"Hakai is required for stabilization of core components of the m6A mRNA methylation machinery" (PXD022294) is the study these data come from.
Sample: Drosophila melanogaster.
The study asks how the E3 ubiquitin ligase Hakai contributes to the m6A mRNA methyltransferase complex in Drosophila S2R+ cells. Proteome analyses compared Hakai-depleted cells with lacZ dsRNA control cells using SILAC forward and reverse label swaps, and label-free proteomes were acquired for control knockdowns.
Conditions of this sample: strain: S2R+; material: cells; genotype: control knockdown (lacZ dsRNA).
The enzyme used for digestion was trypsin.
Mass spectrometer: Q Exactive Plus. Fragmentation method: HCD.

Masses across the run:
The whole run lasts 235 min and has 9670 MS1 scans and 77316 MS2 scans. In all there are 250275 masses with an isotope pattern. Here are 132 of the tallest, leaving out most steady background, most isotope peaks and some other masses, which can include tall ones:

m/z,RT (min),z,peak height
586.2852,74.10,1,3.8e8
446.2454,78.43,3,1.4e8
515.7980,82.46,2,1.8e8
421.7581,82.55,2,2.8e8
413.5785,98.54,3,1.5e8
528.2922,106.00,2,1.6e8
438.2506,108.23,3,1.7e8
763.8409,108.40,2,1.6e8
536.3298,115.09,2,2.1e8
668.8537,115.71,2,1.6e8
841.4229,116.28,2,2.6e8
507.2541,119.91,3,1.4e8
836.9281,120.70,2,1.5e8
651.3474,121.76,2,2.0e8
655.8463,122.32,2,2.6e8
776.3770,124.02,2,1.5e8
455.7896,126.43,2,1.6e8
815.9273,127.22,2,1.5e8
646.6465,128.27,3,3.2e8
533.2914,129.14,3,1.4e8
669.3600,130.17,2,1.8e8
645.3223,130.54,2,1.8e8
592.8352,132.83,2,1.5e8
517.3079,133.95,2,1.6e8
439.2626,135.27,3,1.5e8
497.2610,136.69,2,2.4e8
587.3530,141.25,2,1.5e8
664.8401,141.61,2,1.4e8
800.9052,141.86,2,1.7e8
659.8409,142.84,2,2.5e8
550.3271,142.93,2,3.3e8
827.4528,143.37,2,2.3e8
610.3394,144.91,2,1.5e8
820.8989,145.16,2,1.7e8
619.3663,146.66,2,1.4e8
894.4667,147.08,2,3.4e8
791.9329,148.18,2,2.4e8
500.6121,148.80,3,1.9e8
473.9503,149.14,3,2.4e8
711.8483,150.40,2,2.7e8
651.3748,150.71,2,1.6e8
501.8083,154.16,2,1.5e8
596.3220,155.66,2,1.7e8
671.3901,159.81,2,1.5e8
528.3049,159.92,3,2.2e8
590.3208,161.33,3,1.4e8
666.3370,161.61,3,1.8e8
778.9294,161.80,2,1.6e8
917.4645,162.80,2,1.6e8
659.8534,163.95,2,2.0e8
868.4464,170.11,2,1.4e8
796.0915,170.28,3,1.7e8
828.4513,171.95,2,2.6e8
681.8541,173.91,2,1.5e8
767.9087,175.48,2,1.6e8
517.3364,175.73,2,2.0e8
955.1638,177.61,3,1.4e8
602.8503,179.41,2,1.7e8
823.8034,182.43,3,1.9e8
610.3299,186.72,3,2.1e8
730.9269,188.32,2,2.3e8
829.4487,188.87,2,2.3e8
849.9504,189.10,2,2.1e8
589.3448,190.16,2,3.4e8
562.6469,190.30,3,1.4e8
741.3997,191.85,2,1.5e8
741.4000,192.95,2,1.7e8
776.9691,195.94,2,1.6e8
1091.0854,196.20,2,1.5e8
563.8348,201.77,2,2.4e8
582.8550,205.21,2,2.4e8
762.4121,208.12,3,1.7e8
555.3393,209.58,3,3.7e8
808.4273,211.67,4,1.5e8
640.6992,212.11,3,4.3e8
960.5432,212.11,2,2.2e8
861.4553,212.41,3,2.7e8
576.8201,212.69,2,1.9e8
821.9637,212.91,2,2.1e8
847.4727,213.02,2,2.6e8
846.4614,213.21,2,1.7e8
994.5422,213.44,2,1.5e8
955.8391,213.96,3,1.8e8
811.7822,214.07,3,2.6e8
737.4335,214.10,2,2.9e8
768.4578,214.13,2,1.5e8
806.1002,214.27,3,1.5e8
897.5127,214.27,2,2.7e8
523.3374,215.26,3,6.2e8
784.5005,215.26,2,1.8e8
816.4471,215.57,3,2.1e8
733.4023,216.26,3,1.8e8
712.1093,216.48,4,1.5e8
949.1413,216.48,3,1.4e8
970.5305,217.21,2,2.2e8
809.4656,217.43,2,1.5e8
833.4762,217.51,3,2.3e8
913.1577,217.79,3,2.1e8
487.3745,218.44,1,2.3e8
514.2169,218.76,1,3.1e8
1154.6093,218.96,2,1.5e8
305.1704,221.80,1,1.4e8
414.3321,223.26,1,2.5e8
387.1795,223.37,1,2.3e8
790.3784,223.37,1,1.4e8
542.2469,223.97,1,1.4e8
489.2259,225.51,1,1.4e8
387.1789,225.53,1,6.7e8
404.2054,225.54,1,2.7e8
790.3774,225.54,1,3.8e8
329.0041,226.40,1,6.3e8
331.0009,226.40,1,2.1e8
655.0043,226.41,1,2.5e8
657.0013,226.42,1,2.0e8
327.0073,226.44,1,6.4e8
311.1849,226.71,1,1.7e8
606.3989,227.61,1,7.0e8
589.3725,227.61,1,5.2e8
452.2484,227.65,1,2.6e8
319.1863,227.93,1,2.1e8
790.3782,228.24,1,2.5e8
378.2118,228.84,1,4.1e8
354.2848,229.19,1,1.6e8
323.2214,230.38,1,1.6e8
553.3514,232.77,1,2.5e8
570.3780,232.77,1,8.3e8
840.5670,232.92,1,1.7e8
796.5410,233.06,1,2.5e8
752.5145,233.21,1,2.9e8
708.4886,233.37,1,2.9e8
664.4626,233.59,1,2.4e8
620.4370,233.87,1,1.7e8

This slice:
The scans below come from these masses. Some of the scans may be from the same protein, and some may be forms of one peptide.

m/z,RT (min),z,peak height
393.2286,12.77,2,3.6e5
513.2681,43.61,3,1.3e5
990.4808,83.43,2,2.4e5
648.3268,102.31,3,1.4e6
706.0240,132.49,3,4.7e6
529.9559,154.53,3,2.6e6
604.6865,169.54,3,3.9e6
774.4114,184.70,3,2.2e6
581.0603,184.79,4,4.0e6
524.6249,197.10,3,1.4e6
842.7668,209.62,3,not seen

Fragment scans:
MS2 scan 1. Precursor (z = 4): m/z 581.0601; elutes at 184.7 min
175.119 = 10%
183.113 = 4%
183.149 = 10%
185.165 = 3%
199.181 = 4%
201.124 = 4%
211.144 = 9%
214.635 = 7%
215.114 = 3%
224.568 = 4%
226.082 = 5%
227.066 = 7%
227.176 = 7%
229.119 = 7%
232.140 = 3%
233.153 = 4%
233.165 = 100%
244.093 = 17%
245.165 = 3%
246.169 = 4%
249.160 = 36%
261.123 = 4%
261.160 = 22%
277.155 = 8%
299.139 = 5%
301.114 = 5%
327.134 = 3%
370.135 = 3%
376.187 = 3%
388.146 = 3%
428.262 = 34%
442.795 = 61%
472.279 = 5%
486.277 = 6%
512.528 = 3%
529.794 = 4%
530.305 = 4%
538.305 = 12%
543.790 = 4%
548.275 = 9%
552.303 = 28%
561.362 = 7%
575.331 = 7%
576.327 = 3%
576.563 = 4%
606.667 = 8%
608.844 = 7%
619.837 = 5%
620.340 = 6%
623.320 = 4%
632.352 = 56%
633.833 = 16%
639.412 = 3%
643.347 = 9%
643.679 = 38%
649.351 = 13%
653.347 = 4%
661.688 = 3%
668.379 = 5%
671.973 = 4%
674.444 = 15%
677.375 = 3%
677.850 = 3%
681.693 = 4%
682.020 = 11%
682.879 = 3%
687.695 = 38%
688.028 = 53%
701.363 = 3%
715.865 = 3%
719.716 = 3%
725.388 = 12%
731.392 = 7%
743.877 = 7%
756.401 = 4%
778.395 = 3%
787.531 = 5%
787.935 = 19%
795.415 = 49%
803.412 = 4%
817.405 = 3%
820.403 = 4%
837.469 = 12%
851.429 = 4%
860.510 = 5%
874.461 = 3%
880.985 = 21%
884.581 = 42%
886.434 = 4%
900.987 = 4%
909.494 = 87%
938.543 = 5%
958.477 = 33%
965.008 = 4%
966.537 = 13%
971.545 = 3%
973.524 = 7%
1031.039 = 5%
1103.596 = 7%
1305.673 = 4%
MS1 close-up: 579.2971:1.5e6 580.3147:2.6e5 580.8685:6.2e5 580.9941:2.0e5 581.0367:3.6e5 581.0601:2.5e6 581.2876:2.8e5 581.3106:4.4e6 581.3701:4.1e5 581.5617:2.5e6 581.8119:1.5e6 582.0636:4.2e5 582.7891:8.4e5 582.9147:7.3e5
What each peak is: 175.12 y1 +R, 232.14 y2 +G, 428.26 y4 +PV, 214.64 y4++, 575.33 y5 +F, 632.35 y6 +G, 795.42 y7 +Y, 958.48 y8 +Y, 548.28 y9++ +H, 1305.67 y11 +PL, 653.35 y11++, 731.39 y12++ +R, 787.94 y13++ +L, 837.47 y14++ +V, 880.99 y15++ +S, 909.49 y16++ +G, 606.67 y16+++, 973.52 y17++ +Q, 649.35 y17+++, 1031.04 y18++ +D, 687.70 y18+++, 725.39 y19+++ +L, 261.16 b2 +FL, 376.19 b3 +D, 215.11 y2-NH3, 778.40 y7-NH3, 900.99 y16-NH3++, 965.01 y17-NH3++, 233.17 a2, 576.56 p-H2O++++, 183.15 internal PL-CO, 201.12 internal LD-CO, 211.14 internal PL, 229.12 internal LD, 244.09 internal DQ, 299.14 internal YY-CO, 301.11 internal DQG, 327.13 internal YY, 388.15 internal DQGS, 688.03 y18+++ 13C
Proposed peptide: FLDQGSVLRPLHYYGFPVGR
Probability correct: 0.99
Protein: 89B helicase (Hel89B, Q71V44)

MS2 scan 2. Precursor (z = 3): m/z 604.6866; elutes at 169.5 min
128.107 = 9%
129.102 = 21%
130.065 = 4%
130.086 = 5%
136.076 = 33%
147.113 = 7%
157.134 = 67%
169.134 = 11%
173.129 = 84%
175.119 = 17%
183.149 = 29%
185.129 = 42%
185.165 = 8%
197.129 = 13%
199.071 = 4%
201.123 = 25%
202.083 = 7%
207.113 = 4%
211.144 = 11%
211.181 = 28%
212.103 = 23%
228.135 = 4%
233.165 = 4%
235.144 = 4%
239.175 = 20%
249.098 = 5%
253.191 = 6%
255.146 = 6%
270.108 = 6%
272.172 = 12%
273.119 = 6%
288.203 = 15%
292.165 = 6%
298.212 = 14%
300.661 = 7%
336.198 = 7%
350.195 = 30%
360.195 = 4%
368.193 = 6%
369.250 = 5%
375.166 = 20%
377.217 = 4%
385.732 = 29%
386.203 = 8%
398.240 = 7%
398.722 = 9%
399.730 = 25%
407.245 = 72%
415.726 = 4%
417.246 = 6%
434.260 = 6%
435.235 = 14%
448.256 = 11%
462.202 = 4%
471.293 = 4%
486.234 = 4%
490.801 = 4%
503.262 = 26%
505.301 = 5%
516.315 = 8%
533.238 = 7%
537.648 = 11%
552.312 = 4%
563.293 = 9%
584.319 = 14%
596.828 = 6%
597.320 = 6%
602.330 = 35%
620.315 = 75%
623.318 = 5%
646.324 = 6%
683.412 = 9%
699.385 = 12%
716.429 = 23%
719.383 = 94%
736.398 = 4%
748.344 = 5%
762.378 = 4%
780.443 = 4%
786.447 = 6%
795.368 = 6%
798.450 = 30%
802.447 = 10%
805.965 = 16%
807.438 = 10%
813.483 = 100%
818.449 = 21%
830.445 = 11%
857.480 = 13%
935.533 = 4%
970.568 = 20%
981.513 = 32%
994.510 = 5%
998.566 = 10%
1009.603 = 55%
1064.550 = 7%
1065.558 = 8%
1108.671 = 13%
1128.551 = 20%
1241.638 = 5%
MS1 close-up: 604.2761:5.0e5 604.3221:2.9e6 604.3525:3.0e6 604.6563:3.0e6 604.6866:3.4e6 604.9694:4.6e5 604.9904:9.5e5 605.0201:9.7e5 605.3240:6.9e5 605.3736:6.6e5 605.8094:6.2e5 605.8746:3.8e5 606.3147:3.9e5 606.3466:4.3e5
What each peak is: 175.12 y1 +R, 288.20 y2 +L, 417.25 y3 +E, 516.32 y4 +V, 716.43 y6 +IS, 813.48 y7 +P, 407.25 y7++, 1009.60 y9 +PV, 505.30 y9++, 1108.67 y10 +V, 805.97 y14++, 537.65 y14+++, 201.12 b2 +SI, 802.45 b7, 998.57 b9 +PV, 398.24 y7-H2O++, 173.13 a2, 970.57 a9, 375.17 internal PNY, 503.26 internal PNYK, 602.33 internal PNYKV, 699.39 internal PNYKVP, 136.08 immonium Y
Proposed peptide: SIPNYKVPVPISVELR isolated at M+1
Probability correct: 0.99
Protein: 89B helicase (Hel89B, Q71V44)

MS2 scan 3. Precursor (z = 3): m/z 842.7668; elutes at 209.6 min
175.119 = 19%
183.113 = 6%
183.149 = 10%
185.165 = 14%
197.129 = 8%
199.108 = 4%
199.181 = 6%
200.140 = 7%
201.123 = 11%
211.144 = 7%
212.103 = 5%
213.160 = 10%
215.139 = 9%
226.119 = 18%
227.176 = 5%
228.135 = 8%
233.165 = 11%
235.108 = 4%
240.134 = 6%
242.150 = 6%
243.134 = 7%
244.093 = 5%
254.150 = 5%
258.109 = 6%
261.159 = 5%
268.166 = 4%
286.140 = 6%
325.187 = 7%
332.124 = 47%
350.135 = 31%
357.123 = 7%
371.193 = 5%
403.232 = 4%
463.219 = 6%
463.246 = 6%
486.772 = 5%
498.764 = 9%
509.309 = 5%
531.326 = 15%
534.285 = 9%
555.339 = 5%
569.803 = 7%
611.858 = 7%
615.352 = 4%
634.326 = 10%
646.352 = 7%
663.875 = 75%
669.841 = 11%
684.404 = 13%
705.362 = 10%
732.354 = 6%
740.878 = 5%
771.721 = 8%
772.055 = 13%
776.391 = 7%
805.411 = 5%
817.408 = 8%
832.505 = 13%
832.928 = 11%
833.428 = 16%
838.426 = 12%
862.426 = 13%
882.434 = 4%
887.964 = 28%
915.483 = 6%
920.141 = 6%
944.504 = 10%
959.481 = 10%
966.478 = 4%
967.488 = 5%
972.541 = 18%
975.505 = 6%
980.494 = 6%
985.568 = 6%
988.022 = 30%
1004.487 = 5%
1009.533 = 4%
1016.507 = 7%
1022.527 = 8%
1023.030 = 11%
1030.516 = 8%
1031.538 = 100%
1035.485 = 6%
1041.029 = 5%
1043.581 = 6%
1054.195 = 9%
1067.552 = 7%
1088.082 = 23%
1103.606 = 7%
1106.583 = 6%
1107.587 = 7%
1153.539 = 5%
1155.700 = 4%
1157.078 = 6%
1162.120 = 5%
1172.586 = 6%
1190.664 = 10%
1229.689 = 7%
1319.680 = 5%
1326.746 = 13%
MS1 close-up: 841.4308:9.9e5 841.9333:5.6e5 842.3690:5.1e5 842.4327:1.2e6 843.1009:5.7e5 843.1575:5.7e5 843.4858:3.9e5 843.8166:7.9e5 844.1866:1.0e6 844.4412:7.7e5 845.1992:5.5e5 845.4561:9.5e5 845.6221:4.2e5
What each peak is: 531.33 y4, 646.35 y5 +D, 862.43 y7 +TD, 975.51 y8 +I, 1103.61 y9 +K, 1319.68 y11 +TD, 838.43 y14++ +NLE, 887.96 y15++ +V, 944.50 y16++ +I, 988.02 y17++ +S, 1031.54 y18++ +S, 1088.08 y19++ +I, 350.14 b3 +DSF, 463.22 b4 +I, 1022.53 y18-H2O++, 1023.03 y18-NH3++, 332.12 b3-H2O, 732.35 b7-H2O
Proposed peptide: DSFISSIVNLETDKITDDVREK isolated at M+2
Probability correct: 0.99
Protein: Isoform C of Dynein heavy chain, cytoplasmic (Dhc64C, P37276-2)

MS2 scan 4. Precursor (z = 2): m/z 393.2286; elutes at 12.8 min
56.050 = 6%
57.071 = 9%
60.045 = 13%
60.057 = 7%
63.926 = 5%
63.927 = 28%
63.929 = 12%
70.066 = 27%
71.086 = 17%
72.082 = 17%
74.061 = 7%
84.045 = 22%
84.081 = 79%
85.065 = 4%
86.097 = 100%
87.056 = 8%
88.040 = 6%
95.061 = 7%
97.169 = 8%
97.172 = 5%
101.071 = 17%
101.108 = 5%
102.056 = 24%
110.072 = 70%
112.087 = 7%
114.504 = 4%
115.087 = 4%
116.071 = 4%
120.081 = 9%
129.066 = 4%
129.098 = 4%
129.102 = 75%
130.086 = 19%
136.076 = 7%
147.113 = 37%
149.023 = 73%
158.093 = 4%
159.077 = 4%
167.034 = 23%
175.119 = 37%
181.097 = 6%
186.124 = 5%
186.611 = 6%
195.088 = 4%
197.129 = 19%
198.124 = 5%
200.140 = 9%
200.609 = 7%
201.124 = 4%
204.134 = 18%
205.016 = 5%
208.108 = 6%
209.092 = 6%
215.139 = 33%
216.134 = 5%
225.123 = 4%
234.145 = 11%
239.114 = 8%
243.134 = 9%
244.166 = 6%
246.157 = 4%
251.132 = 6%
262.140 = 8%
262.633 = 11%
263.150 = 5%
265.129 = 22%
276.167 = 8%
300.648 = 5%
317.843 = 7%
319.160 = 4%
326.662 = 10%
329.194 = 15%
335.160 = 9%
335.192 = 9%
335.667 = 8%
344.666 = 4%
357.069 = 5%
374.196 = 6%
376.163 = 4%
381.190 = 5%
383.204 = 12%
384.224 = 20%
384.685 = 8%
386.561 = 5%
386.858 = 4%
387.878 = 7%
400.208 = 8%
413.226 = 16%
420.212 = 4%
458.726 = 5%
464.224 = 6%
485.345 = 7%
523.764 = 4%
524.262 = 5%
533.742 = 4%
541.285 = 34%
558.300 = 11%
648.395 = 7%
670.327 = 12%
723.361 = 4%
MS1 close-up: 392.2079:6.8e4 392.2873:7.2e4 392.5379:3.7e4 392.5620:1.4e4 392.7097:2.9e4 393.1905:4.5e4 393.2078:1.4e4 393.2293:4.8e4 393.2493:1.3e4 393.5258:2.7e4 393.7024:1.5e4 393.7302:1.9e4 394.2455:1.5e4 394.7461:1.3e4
What each peak is: -
Proposed peptide: unassigned

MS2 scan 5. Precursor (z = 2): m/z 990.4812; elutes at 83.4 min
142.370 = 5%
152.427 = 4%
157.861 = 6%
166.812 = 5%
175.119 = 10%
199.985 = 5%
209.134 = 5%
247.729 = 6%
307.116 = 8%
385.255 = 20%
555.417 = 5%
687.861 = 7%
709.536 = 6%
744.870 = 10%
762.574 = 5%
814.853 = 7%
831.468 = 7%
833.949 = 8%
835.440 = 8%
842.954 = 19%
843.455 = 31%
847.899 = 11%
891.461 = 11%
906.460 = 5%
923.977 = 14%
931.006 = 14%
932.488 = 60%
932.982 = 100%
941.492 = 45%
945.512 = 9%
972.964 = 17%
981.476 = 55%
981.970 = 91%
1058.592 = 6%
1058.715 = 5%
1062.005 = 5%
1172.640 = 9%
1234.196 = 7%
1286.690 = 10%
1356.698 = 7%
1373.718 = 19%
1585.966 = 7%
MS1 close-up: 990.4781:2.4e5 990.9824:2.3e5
What each peak is: -
Proposed peptide: unidentified

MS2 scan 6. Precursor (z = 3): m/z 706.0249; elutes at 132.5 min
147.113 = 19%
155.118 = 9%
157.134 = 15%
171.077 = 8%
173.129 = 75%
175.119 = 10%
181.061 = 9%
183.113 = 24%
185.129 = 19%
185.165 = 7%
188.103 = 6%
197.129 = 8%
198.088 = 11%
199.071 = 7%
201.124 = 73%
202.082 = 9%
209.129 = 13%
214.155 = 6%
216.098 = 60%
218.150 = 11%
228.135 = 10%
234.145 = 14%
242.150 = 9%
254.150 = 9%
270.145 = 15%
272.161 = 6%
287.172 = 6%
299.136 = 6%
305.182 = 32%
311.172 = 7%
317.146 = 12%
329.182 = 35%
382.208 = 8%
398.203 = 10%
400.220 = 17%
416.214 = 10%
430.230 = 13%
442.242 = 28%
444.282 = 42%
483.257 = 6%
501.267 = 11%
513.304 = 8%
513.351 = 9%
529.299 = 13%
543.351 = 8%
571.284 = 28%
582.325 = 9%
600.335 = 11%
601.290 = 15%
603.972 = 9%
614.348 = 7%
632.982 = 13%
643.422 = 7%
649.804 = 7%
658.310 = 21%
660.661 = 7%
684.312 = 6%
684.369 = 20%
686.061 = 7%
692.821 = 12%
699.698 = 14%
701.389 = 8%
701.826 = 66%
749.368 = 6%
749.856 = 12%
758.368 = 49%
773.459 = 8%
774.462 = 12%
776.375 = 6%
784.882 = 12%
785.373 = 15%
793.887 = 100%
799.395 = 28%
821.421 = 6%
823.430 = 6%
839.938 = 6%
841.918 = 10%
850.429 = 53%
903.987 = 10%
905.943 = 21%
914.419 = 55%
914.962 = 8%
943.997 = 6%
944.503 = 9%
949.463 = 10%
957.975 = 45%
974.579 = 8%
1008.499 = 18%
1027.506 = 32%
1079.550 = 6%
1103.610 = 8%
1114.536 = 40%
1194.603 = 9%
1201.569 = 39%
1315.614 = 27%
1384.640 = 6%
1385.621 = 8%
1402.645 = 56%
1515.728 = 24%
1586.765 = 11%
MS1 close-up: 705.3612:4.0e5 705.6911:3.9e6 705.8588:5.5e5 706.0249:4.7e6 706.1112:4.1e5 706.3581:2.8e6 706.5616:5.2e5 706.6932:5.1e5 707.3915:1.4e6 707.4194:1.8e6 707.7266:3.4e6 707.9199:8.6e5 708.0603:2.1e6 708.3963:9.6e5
What each peak is: 147.11 y1 +K, 218.15 y2 +A, 305.18 y3 +S, 442.24 y4 +H, 571.28 y5 +E, 684.37 y6 +I, 799.40 y7 +D, 914.42 y8 +D, 1027.51 y9 +L, 1114.54 y10 +S, 1201.57 y11 +S, 601.29 y11++, 1315.61 y12 +N, 658.31 y12++, 1402.65 y13 +S, 701.83 y13++, 1515.73 y14 +L, 758.37 y14++, 1586.77 y15 +A, 793.89 y15++, 850.43 y16++ +L, 957.98 y18++ +SQ, 1008.50 y19++ +T, 201.12 b2 +VT, 416.21 b4 +SQ, 529.30 b5 +L, 600.34 b6 +A, 905.94 b17++, 949.46 b18++ +S, 287.17 y3-H2O, 1384.64 y13-H2O, 1385.62 y13-NH3, 692.82 y13-H2O++, 749.37 y14-H2O++, 749.86 y14-NH3++, 784.88 y15-H2O++, 785.37 y15-NH3++, 841.92 y16-NH3++, 183.11 b2-H2O, 270.15 b3-H2O, 398.20 b4-H2O, 582.33 b6-H2O, 173.13 a2, 157.13 internal LA-CO, 185.13 internal LA, 188.10 internal SQ-CO, 198.09 internal SQ-H2O, 202.08 internal SN, 214.16 internal QL-CO, 216.10 internal SQ, 242.15 internal QL, 254.15 internal ALS-H2O, 272.16 internal ALS, 299.14 internal TSQ-H2O, 311.17 internal SQL-H2O, 317.15 internal TSQ, 329.18 internal SQL, 400.22 internal SQLA, 430.23 internal TSQL
Proposed peptide: VTSQLALSNSSLDDIEHSAK isolated at M+1
Probability correct: 0.99
Protein: 89B helicase (Hel89B, Q71V44)

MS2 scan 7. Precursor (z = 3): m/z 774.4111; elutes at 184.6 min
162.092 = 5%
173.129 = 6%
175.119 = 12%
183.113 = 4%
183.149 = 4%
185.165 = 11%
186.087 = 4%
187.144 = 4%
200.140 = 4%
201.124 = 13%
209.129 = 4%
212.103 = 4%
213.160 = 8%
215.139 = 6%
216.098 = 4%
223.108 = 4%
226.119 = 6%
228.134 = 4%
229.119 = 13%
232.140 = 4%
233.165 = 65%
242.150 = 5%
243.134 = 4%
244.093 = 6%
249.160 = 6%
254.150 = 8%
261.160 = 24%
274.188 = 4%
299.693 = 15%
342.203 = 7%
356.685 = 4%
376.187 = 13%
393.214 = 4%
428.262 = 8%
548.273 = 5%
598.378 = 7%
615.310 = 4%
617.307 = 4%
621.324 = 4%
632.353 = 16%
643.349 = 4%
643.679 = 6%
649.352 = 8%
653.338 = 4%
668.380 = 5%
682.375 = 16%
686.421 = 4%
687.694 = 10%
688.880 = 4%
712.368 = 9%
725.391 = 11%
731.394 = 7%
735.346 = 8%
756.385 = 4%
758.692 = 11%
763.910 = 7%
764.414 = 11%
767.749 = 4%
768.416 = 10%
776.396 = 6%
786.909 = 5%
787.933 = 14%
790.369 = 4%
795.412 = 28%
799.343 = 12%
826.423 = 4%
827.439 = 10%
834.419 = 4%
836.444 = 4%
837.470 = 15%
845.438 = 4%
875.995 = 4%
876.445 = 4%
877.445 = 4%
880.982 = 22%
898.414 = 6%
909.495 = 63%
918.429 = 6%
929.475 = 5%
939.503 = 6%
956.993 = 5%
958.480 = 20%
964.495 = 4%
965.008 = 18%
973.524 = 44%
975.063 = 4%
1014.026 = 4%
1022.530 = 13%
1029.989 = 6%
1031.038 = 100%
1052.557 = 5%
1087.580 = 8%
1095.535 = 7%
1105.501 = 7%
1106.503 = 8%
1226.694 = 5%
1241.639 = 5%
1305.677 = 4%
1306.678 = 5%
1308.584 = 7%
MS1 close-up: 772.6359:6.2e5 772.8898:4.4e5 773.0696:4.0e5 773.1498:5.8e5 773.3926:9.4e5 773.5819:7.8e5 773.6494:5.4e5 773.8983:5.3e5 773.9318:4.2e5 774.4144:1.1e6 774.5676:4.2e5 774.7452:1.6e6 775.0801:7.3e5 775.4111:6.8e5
The same neutral mass as scan 1, in a different charge state and at about the same time. Recurring here: scan 1's y14++, y15++, y16++, y17++, y17+++, y18++, y18+++ and y19+++.
What each peak is: 175.12 y1 +R, 232.14 y2 +G, 428.26 y4 +PV, 632.35 y6 +GF, 795.41 y7 +Y, 958.48 y8 +Y, 1095.54 y9 +H, 548.27 y9++, 1305.68 y11 +PL, 653.34 y11++, 731.39 y12++ +R, 787.93 y13++ +L, 837.47 y14++ +V, 880.98 y15++ +S, 909.50 y16++ +G, 973.52 y17++ +Q, 649.35 y17+++, 1031.04 y18++ +D, 687.69 y18+++, 1087.58 y19++ +L, 725.39 y19+++, 261.16 b2 +FL, 376.19 b3 +D, 1226.69 b11, 682.38 b12++ +H, 763.91 b13++ +Y, 845.44 b14++ +Y, 965.01 y17-NH3++, 1022.53 y18-NH3++, 836.44 b14-H2O++, 233.17 a2, 185.17 internal VL-CO, 186.09 internal QG, 201.12 internal LD-CO, 213.16 internal VL, 216.10 internal DQ-CO, 229.12 internal LD, 244.09 internal DQ, 254.15 internal PVG, 764.41 b13++ 13C, 1306.68 y11 13C
Proposed peptide: FLDQGSVLRPLHYYGFPVGR
Probability correct: 0.99
Protein: 89B helicase (Hel89B, Q71V44)

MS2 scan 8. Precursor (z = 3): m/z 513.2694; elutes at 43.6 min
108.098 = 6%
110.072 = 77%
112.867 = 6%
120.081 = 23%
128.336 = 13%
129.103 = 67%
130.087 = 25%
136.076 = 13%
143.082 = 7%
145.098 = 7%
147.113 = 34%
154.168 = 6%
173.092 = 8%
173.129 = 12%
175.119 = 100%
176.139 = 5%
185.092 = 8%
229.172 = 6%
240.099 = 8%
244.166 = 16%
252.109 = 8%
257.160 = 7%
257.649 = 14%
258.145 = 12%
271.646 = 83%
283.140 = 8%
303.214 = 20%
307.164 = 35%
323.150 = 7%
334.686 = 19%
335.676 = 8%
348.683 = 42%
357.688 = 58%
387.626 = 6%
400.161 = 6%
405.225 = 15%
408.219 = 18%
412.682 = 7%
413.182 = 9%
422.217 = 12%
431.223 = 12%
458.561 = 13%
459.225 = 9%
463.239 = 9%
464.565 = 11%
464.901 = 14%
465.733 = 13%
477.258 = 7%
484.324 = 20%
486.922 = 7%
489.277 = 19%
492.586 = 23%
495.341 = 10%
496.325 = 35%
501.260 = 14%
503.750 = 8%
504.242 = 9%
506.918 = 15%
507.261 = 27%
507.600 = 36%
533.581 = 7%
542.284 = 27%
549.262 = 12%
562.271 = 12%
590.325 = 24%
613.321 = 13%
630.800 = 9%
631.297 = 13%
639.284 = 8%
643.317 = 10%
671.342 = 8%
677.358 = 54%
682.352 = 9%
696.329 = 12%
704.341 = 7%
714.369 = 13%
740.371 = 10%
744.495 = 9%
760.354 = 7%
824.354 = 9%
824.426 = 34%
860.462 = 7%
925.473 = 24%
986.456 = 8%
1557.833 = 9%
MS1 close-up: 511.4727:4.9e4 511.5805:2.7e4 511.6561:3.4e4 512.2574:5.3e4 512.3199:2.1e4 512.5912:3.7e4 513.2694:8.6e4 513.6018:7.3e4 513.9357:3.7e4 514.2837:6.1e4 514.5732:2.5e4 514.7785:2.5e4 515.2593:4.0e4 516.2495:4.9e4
What each peak is: 147.11 y1 +K, 303.21 y2 +R, 489.28 y4 +AD, 590.33 y5 +T, 677.36 y6 +S, 824.43 y7 +F, 925.47 y8 +T, 463.24 y8++, 405.23 b3 +RTF, 542.28 b4 +H, 271.65 b4++, 613.32 b5 +A, 307.16 b5++, 714.37 b6 +T, 357.69 b6++, 431.22 b7++ +F, 129.10 y1-H2O, 130.09 y1-NH3, 348.68 b6-H2O++, 422.22 b7-H2O++, 465.73 b8-H2O++, 507.26 p-H2O+++, 145.10 internal AT-CO, 173.09 internal AT, 110.07 immonium H, 120.08 immonium F, 507.60 p-H2O+++ 13C
Proposed peptide: RTFHATFSTADRK
Probability correct: 0.99
Protein: Probable enoyl-CoA hydratase, mitochondrial (Echs1, Q7JR58)

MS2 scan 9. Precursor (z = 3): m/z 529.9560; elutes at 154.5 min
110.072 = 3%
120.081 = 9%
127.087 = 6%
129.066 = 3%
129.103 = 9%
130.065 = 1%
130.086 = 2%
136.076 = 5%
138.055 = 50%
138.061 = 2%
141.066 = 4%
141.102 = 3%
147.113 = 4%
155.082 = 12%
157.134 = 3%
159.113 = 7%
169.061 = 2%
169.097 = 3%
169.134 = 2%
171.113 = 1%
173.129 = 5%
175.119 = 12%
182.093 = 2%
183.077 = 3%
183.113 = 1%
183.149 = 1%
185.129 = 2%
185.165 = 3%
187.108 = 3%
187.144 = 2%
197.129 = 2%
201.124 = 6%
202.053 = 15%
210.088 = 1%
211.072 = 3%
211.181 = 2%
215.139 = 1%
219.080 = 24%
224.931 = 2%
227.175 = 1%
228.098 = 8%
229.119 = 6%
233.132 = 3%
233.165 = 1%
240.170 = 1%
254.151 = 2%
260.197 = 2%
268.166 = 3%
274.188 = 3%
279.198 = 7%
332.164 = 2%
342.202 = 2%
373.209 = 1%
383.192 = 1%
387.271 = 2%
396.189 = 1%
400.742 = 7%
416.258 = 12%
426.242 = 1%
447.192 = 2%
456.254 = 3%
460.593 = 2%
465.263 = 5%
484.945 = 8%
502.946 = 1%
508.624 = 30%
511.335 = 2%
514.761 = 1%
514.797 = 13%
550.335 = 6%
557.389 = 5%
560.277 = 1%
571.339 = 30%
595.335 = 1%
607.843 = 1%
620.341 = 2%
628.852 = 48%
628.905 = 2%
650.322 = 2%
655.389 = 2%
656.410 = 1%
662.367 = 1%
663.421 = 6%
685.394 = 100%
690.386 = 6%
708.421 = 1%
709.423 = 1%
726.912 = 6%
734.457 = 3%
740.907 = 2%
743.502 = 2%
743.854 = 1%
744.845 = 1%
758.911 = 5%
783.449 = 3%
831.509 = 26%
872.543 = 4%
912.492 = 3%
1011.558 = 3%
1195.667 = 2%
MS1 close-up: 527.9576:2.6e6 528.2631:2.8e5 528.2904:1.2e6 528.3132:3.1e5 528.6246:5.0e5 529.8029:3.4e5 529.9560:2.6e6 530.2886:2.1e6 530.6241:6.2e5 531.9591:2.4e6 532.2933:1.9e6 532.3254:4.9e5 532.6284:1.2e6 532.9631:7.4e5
What each peak is: 175.12 y1 +R, 557.39 y4 +LLR, 279.20 y4++, 400.74 y6++ +QD, 465.26 y7++ +E, 514.80 y8++ +V, 571.34 y9++ +I, 628.85 y10++ +D, 685.39 y11++ +L, 758.91 y12++ +M(+15.99), 219.08 b2 +AM(+15.99), 332.16 b3 +L, 447.19 b4 +D, 560.28 b5 +I, 655.39 y5-NH3, 783.45 y6-NH3, 912.49 y7-NH3, 456.25 y7-H2O++, 1011.56 y8-NH3, 620.34 y10-NH3++, 726.91 y12-CH4SO++, 155.08 b2-CH4SO, 268.17 b3-CH4SO, 383.19 b4-CH4SO, 508.62 p-CH4SO+++, 201.12 internal LD-CO, 227.18 internal LL, 229.12 internal LD, 342.20 internal LDI
Proposed peptide: AM(+15.99)LDIVEQDLLRR
Probability correct: 0.99
Protein: 89B helicase (Hel89B, Q71V44)

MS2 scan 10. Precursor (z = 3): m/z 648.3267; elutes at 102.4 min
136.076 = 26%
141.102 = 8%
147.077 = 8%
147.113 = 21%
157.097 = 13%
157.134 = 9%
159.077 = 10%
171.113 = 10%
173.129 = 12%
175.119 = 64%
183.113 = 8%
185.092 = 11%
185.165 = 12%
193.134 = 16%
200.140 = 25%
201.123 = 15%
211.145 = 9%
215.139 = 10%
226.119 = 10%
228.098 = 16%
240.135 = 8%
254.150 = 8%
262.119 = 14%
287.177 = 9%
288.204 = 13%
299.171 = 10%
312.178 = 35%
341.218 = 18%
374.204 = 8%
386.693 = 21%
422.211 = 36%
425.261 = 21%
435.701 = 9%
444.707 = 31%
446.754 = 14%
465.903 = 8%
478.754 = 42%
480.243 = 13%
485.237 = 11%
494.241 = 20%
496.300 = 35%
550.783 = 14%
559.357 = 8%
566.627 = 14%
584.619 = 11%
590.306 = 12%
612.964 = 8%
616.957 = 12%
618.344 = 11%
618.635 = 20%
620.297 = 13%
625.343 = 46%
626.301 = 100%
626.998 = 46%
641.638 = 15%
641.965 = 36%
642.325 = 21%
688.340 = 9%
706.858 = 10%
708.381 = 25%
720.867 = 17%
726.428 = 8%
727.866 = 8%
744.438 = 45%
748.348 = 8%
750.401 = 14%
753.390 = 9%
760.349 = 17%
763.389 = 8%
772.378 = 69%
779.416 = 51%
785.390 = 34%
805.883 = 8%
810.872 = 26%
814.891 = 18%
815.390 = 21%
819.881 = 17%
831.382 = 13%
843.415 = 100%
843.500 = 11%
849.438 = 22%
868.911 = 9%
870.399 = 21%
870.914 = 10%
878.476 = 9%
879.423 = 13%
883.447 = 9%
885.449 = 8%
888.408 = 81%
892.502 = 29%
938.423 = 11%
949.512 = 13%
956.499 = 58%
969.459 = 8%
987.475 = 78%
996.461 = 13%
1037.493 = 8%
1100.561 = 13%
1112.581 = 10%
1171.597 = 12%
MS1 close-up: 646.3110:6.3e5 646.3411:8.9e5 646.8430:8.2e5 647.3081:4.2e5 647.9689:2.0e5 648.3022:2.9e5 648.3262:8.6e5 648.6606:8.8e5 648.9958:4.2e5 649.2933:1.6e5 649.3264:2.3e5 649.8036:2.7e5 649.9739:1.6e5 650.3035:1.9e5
What each peak is: 175.12 y1 +R, 312.18 y2 +H, 425.26 y3 +L, 496.30 y4 +A, 625.34 y5 +E, 772.38 y6 +M(+15.99), 386.69 y6++, 843.42 y7 +A, 422.21 y7++, 956.50 y8 +L, 478.75 y8++, 1112.58 y10 +GV, 720.87 y13++ +QEA, 785.39 y14++ +E, 849.44 y15++ +K, 566.63 y15+++, 590.31 y16+++ +A, 374.20 b4, 760.35 b7 +EQE, 831.38 b8 +A, 888.41 b9 +G, 444.71 b9++, 987.48 b10 +V, 494.24 b10++, 1100.56 b11 +L, 550.78 b11++, 1171.60 b12 +A, 708.38 y6-CH4SO, 779.42 y7-CH4SO, 892.50 y8-CH4SO, 446.75 y8-CH4SO++, 753.39 y14-CH4SO++, 228.10 b3-H2O, 485.24 b5-H2O, 870.40 b9-H2O, 435.70 b9-H2O++, 969.46 b10-H2O, 147.08 a2, 627.00 p-CH4SO+++, 642.33 p-H2O+++, 157.10 internal GV, 159.08 internal SA, 200.14 internal AK, 341.22 internal AGVL
Proposed peptide: SSAKEQEAGVLAM(+15.99)EALHR
Probability correct: 0.99
Protein: 89B helicase (Hel89B, Q71V44)

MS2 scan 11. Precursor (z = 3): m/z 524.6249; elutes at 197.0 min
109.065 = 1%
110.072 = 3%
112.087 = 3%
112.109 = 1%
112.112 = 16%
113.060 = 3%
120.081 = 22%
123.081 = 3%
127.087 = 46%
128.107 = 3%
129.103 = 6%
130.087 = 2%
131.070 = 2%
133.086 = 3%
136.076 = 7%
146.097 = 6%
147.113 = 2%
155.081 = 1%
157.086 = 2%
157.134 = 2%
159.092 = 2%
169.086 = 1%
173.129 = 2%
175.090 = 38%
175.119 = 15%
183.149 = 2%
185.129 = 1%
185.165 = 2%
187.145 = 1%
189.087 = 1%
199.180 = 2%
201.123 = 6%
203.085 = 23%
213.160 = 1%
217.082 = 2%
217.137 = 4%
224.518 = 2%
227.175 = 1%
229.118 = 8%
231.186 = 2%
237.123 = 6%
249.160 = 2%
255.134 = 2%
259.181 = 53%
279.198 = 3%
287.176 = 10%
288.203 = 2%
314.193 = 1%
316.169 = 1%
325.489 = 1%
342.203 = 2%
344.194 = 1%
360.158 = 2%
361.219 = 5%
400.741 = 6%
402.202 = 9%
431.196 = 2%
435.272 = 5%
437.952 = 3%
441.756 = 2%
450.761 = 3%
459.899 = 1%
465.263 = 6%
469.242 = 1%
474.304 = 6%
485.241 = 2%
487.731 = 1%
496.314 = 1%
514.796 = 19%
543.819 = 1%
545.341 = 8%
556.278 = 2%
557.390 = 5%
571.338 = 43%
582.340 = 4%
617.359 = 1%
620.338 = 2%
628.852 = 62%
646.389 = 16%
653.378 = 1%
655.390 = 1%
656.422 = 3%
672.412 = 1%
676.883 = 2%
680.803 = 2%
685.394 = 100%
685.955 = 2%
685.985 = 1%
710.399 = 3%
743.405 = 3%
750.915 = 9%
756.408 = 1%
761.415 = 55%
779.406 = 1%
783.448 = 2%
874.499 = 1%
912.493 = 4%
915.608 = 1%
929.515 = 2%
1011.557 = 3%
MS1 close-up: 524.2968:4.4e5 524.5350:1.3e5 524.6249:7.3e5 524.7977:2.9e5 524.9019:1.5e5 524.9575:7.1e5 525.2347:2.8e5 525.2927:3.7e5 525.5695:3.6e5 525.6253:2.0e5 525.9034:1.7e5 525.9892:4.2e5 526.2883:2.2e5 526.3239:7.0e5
Against scan 9, the neutral mass is about 15.99 Da lighter. Shared peaks include that scan's y4, y4++, y6++, y7++, y8++, y9++, y10++ and y11++. Moved by the same mass, divided by the ion's charge: that scan's b2 to 203.09, b3 to 316.17, b4 to 431.20, y12++ to 750.92.
What each peak is: 175.12 y1 +R, 557.39 y4 +LLR, 279.20 y4++, 672.41 y5 +D, 400.74 y6++ +Q, 929.52 y7 +E, 465.26 y7++, 514.80 y8++ +V, 571.34 y9++ +I, 628.85 y10++ +D, 685.39 y11++ +L, 750.92 y12++ +M, 203.09 b2 +AM, 316.17 b3 +L, 431.20 b4 +D, 314.19 y2-NH3, 655.39 y5-NH3, 783.45 y6-NH3, 912.49 y7-NH3, 1011.56 y8-NH3, 620.34 y10-NH3++, 676.88 y11-NH3++, 175.09 a2, 185.17 internal IV-CO, 199.18 internal LL-CO, 201.12 internal LD-CO, 213.16 internal IV, 227.18 internal LL, 229.12 internal LD, 342.20 internal LDI, 360.16 internal MLD, 112.09 immonium R-NH3
Proposed peptide: AMLDIVEQDLLRR
Probability correct: 0.99
Protein: 89B helicase (Hel89B, Q71V44)

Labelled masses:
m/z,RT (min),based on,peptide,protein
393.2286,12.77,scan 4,unassigned,-
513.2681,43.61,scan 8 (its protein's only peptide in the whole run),RTFHATFSTADRK,Echs1 (rests on one peptide)
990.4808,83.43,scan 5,unassigned,-
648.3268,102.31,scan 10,SSAKEQEAGVLAM(+15.99)EALHR,Hel89B
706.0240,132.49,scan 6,VTSQLALSNSSLDDIEHSAK isolated at M+1,Hel89B
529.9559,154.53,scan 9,AM(+15.99)LDIVEQDLLRR,Hel89B
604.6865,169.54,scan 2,SIPNYKVPVPISVELR isolated at M+1,Hel89B
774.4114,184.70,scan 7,FLDQGSVLRPLHYYGFPVGR,Hel89B
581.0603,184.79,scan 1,FLDQGSVLRPLHYYGFPVGR,Hel89B
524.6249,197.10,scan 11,AMLDIVEQDLLRR,Hel89B
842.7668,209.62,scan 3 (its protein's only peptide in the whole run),DSFISSIVNLETDKITDDVREK isolated at M+2,Dhc64C (rests on one peptide)

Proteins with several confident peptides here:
- Scans 1, 2, 6, 7, 9, 10 and 11: 5 peptides of 89B helicase (Hel89B, Q71V44). These scans cover residues 1337-1352, 1426-1445, 1557-1574, 1673-1692 and 1725-1737 of its 1924 residues.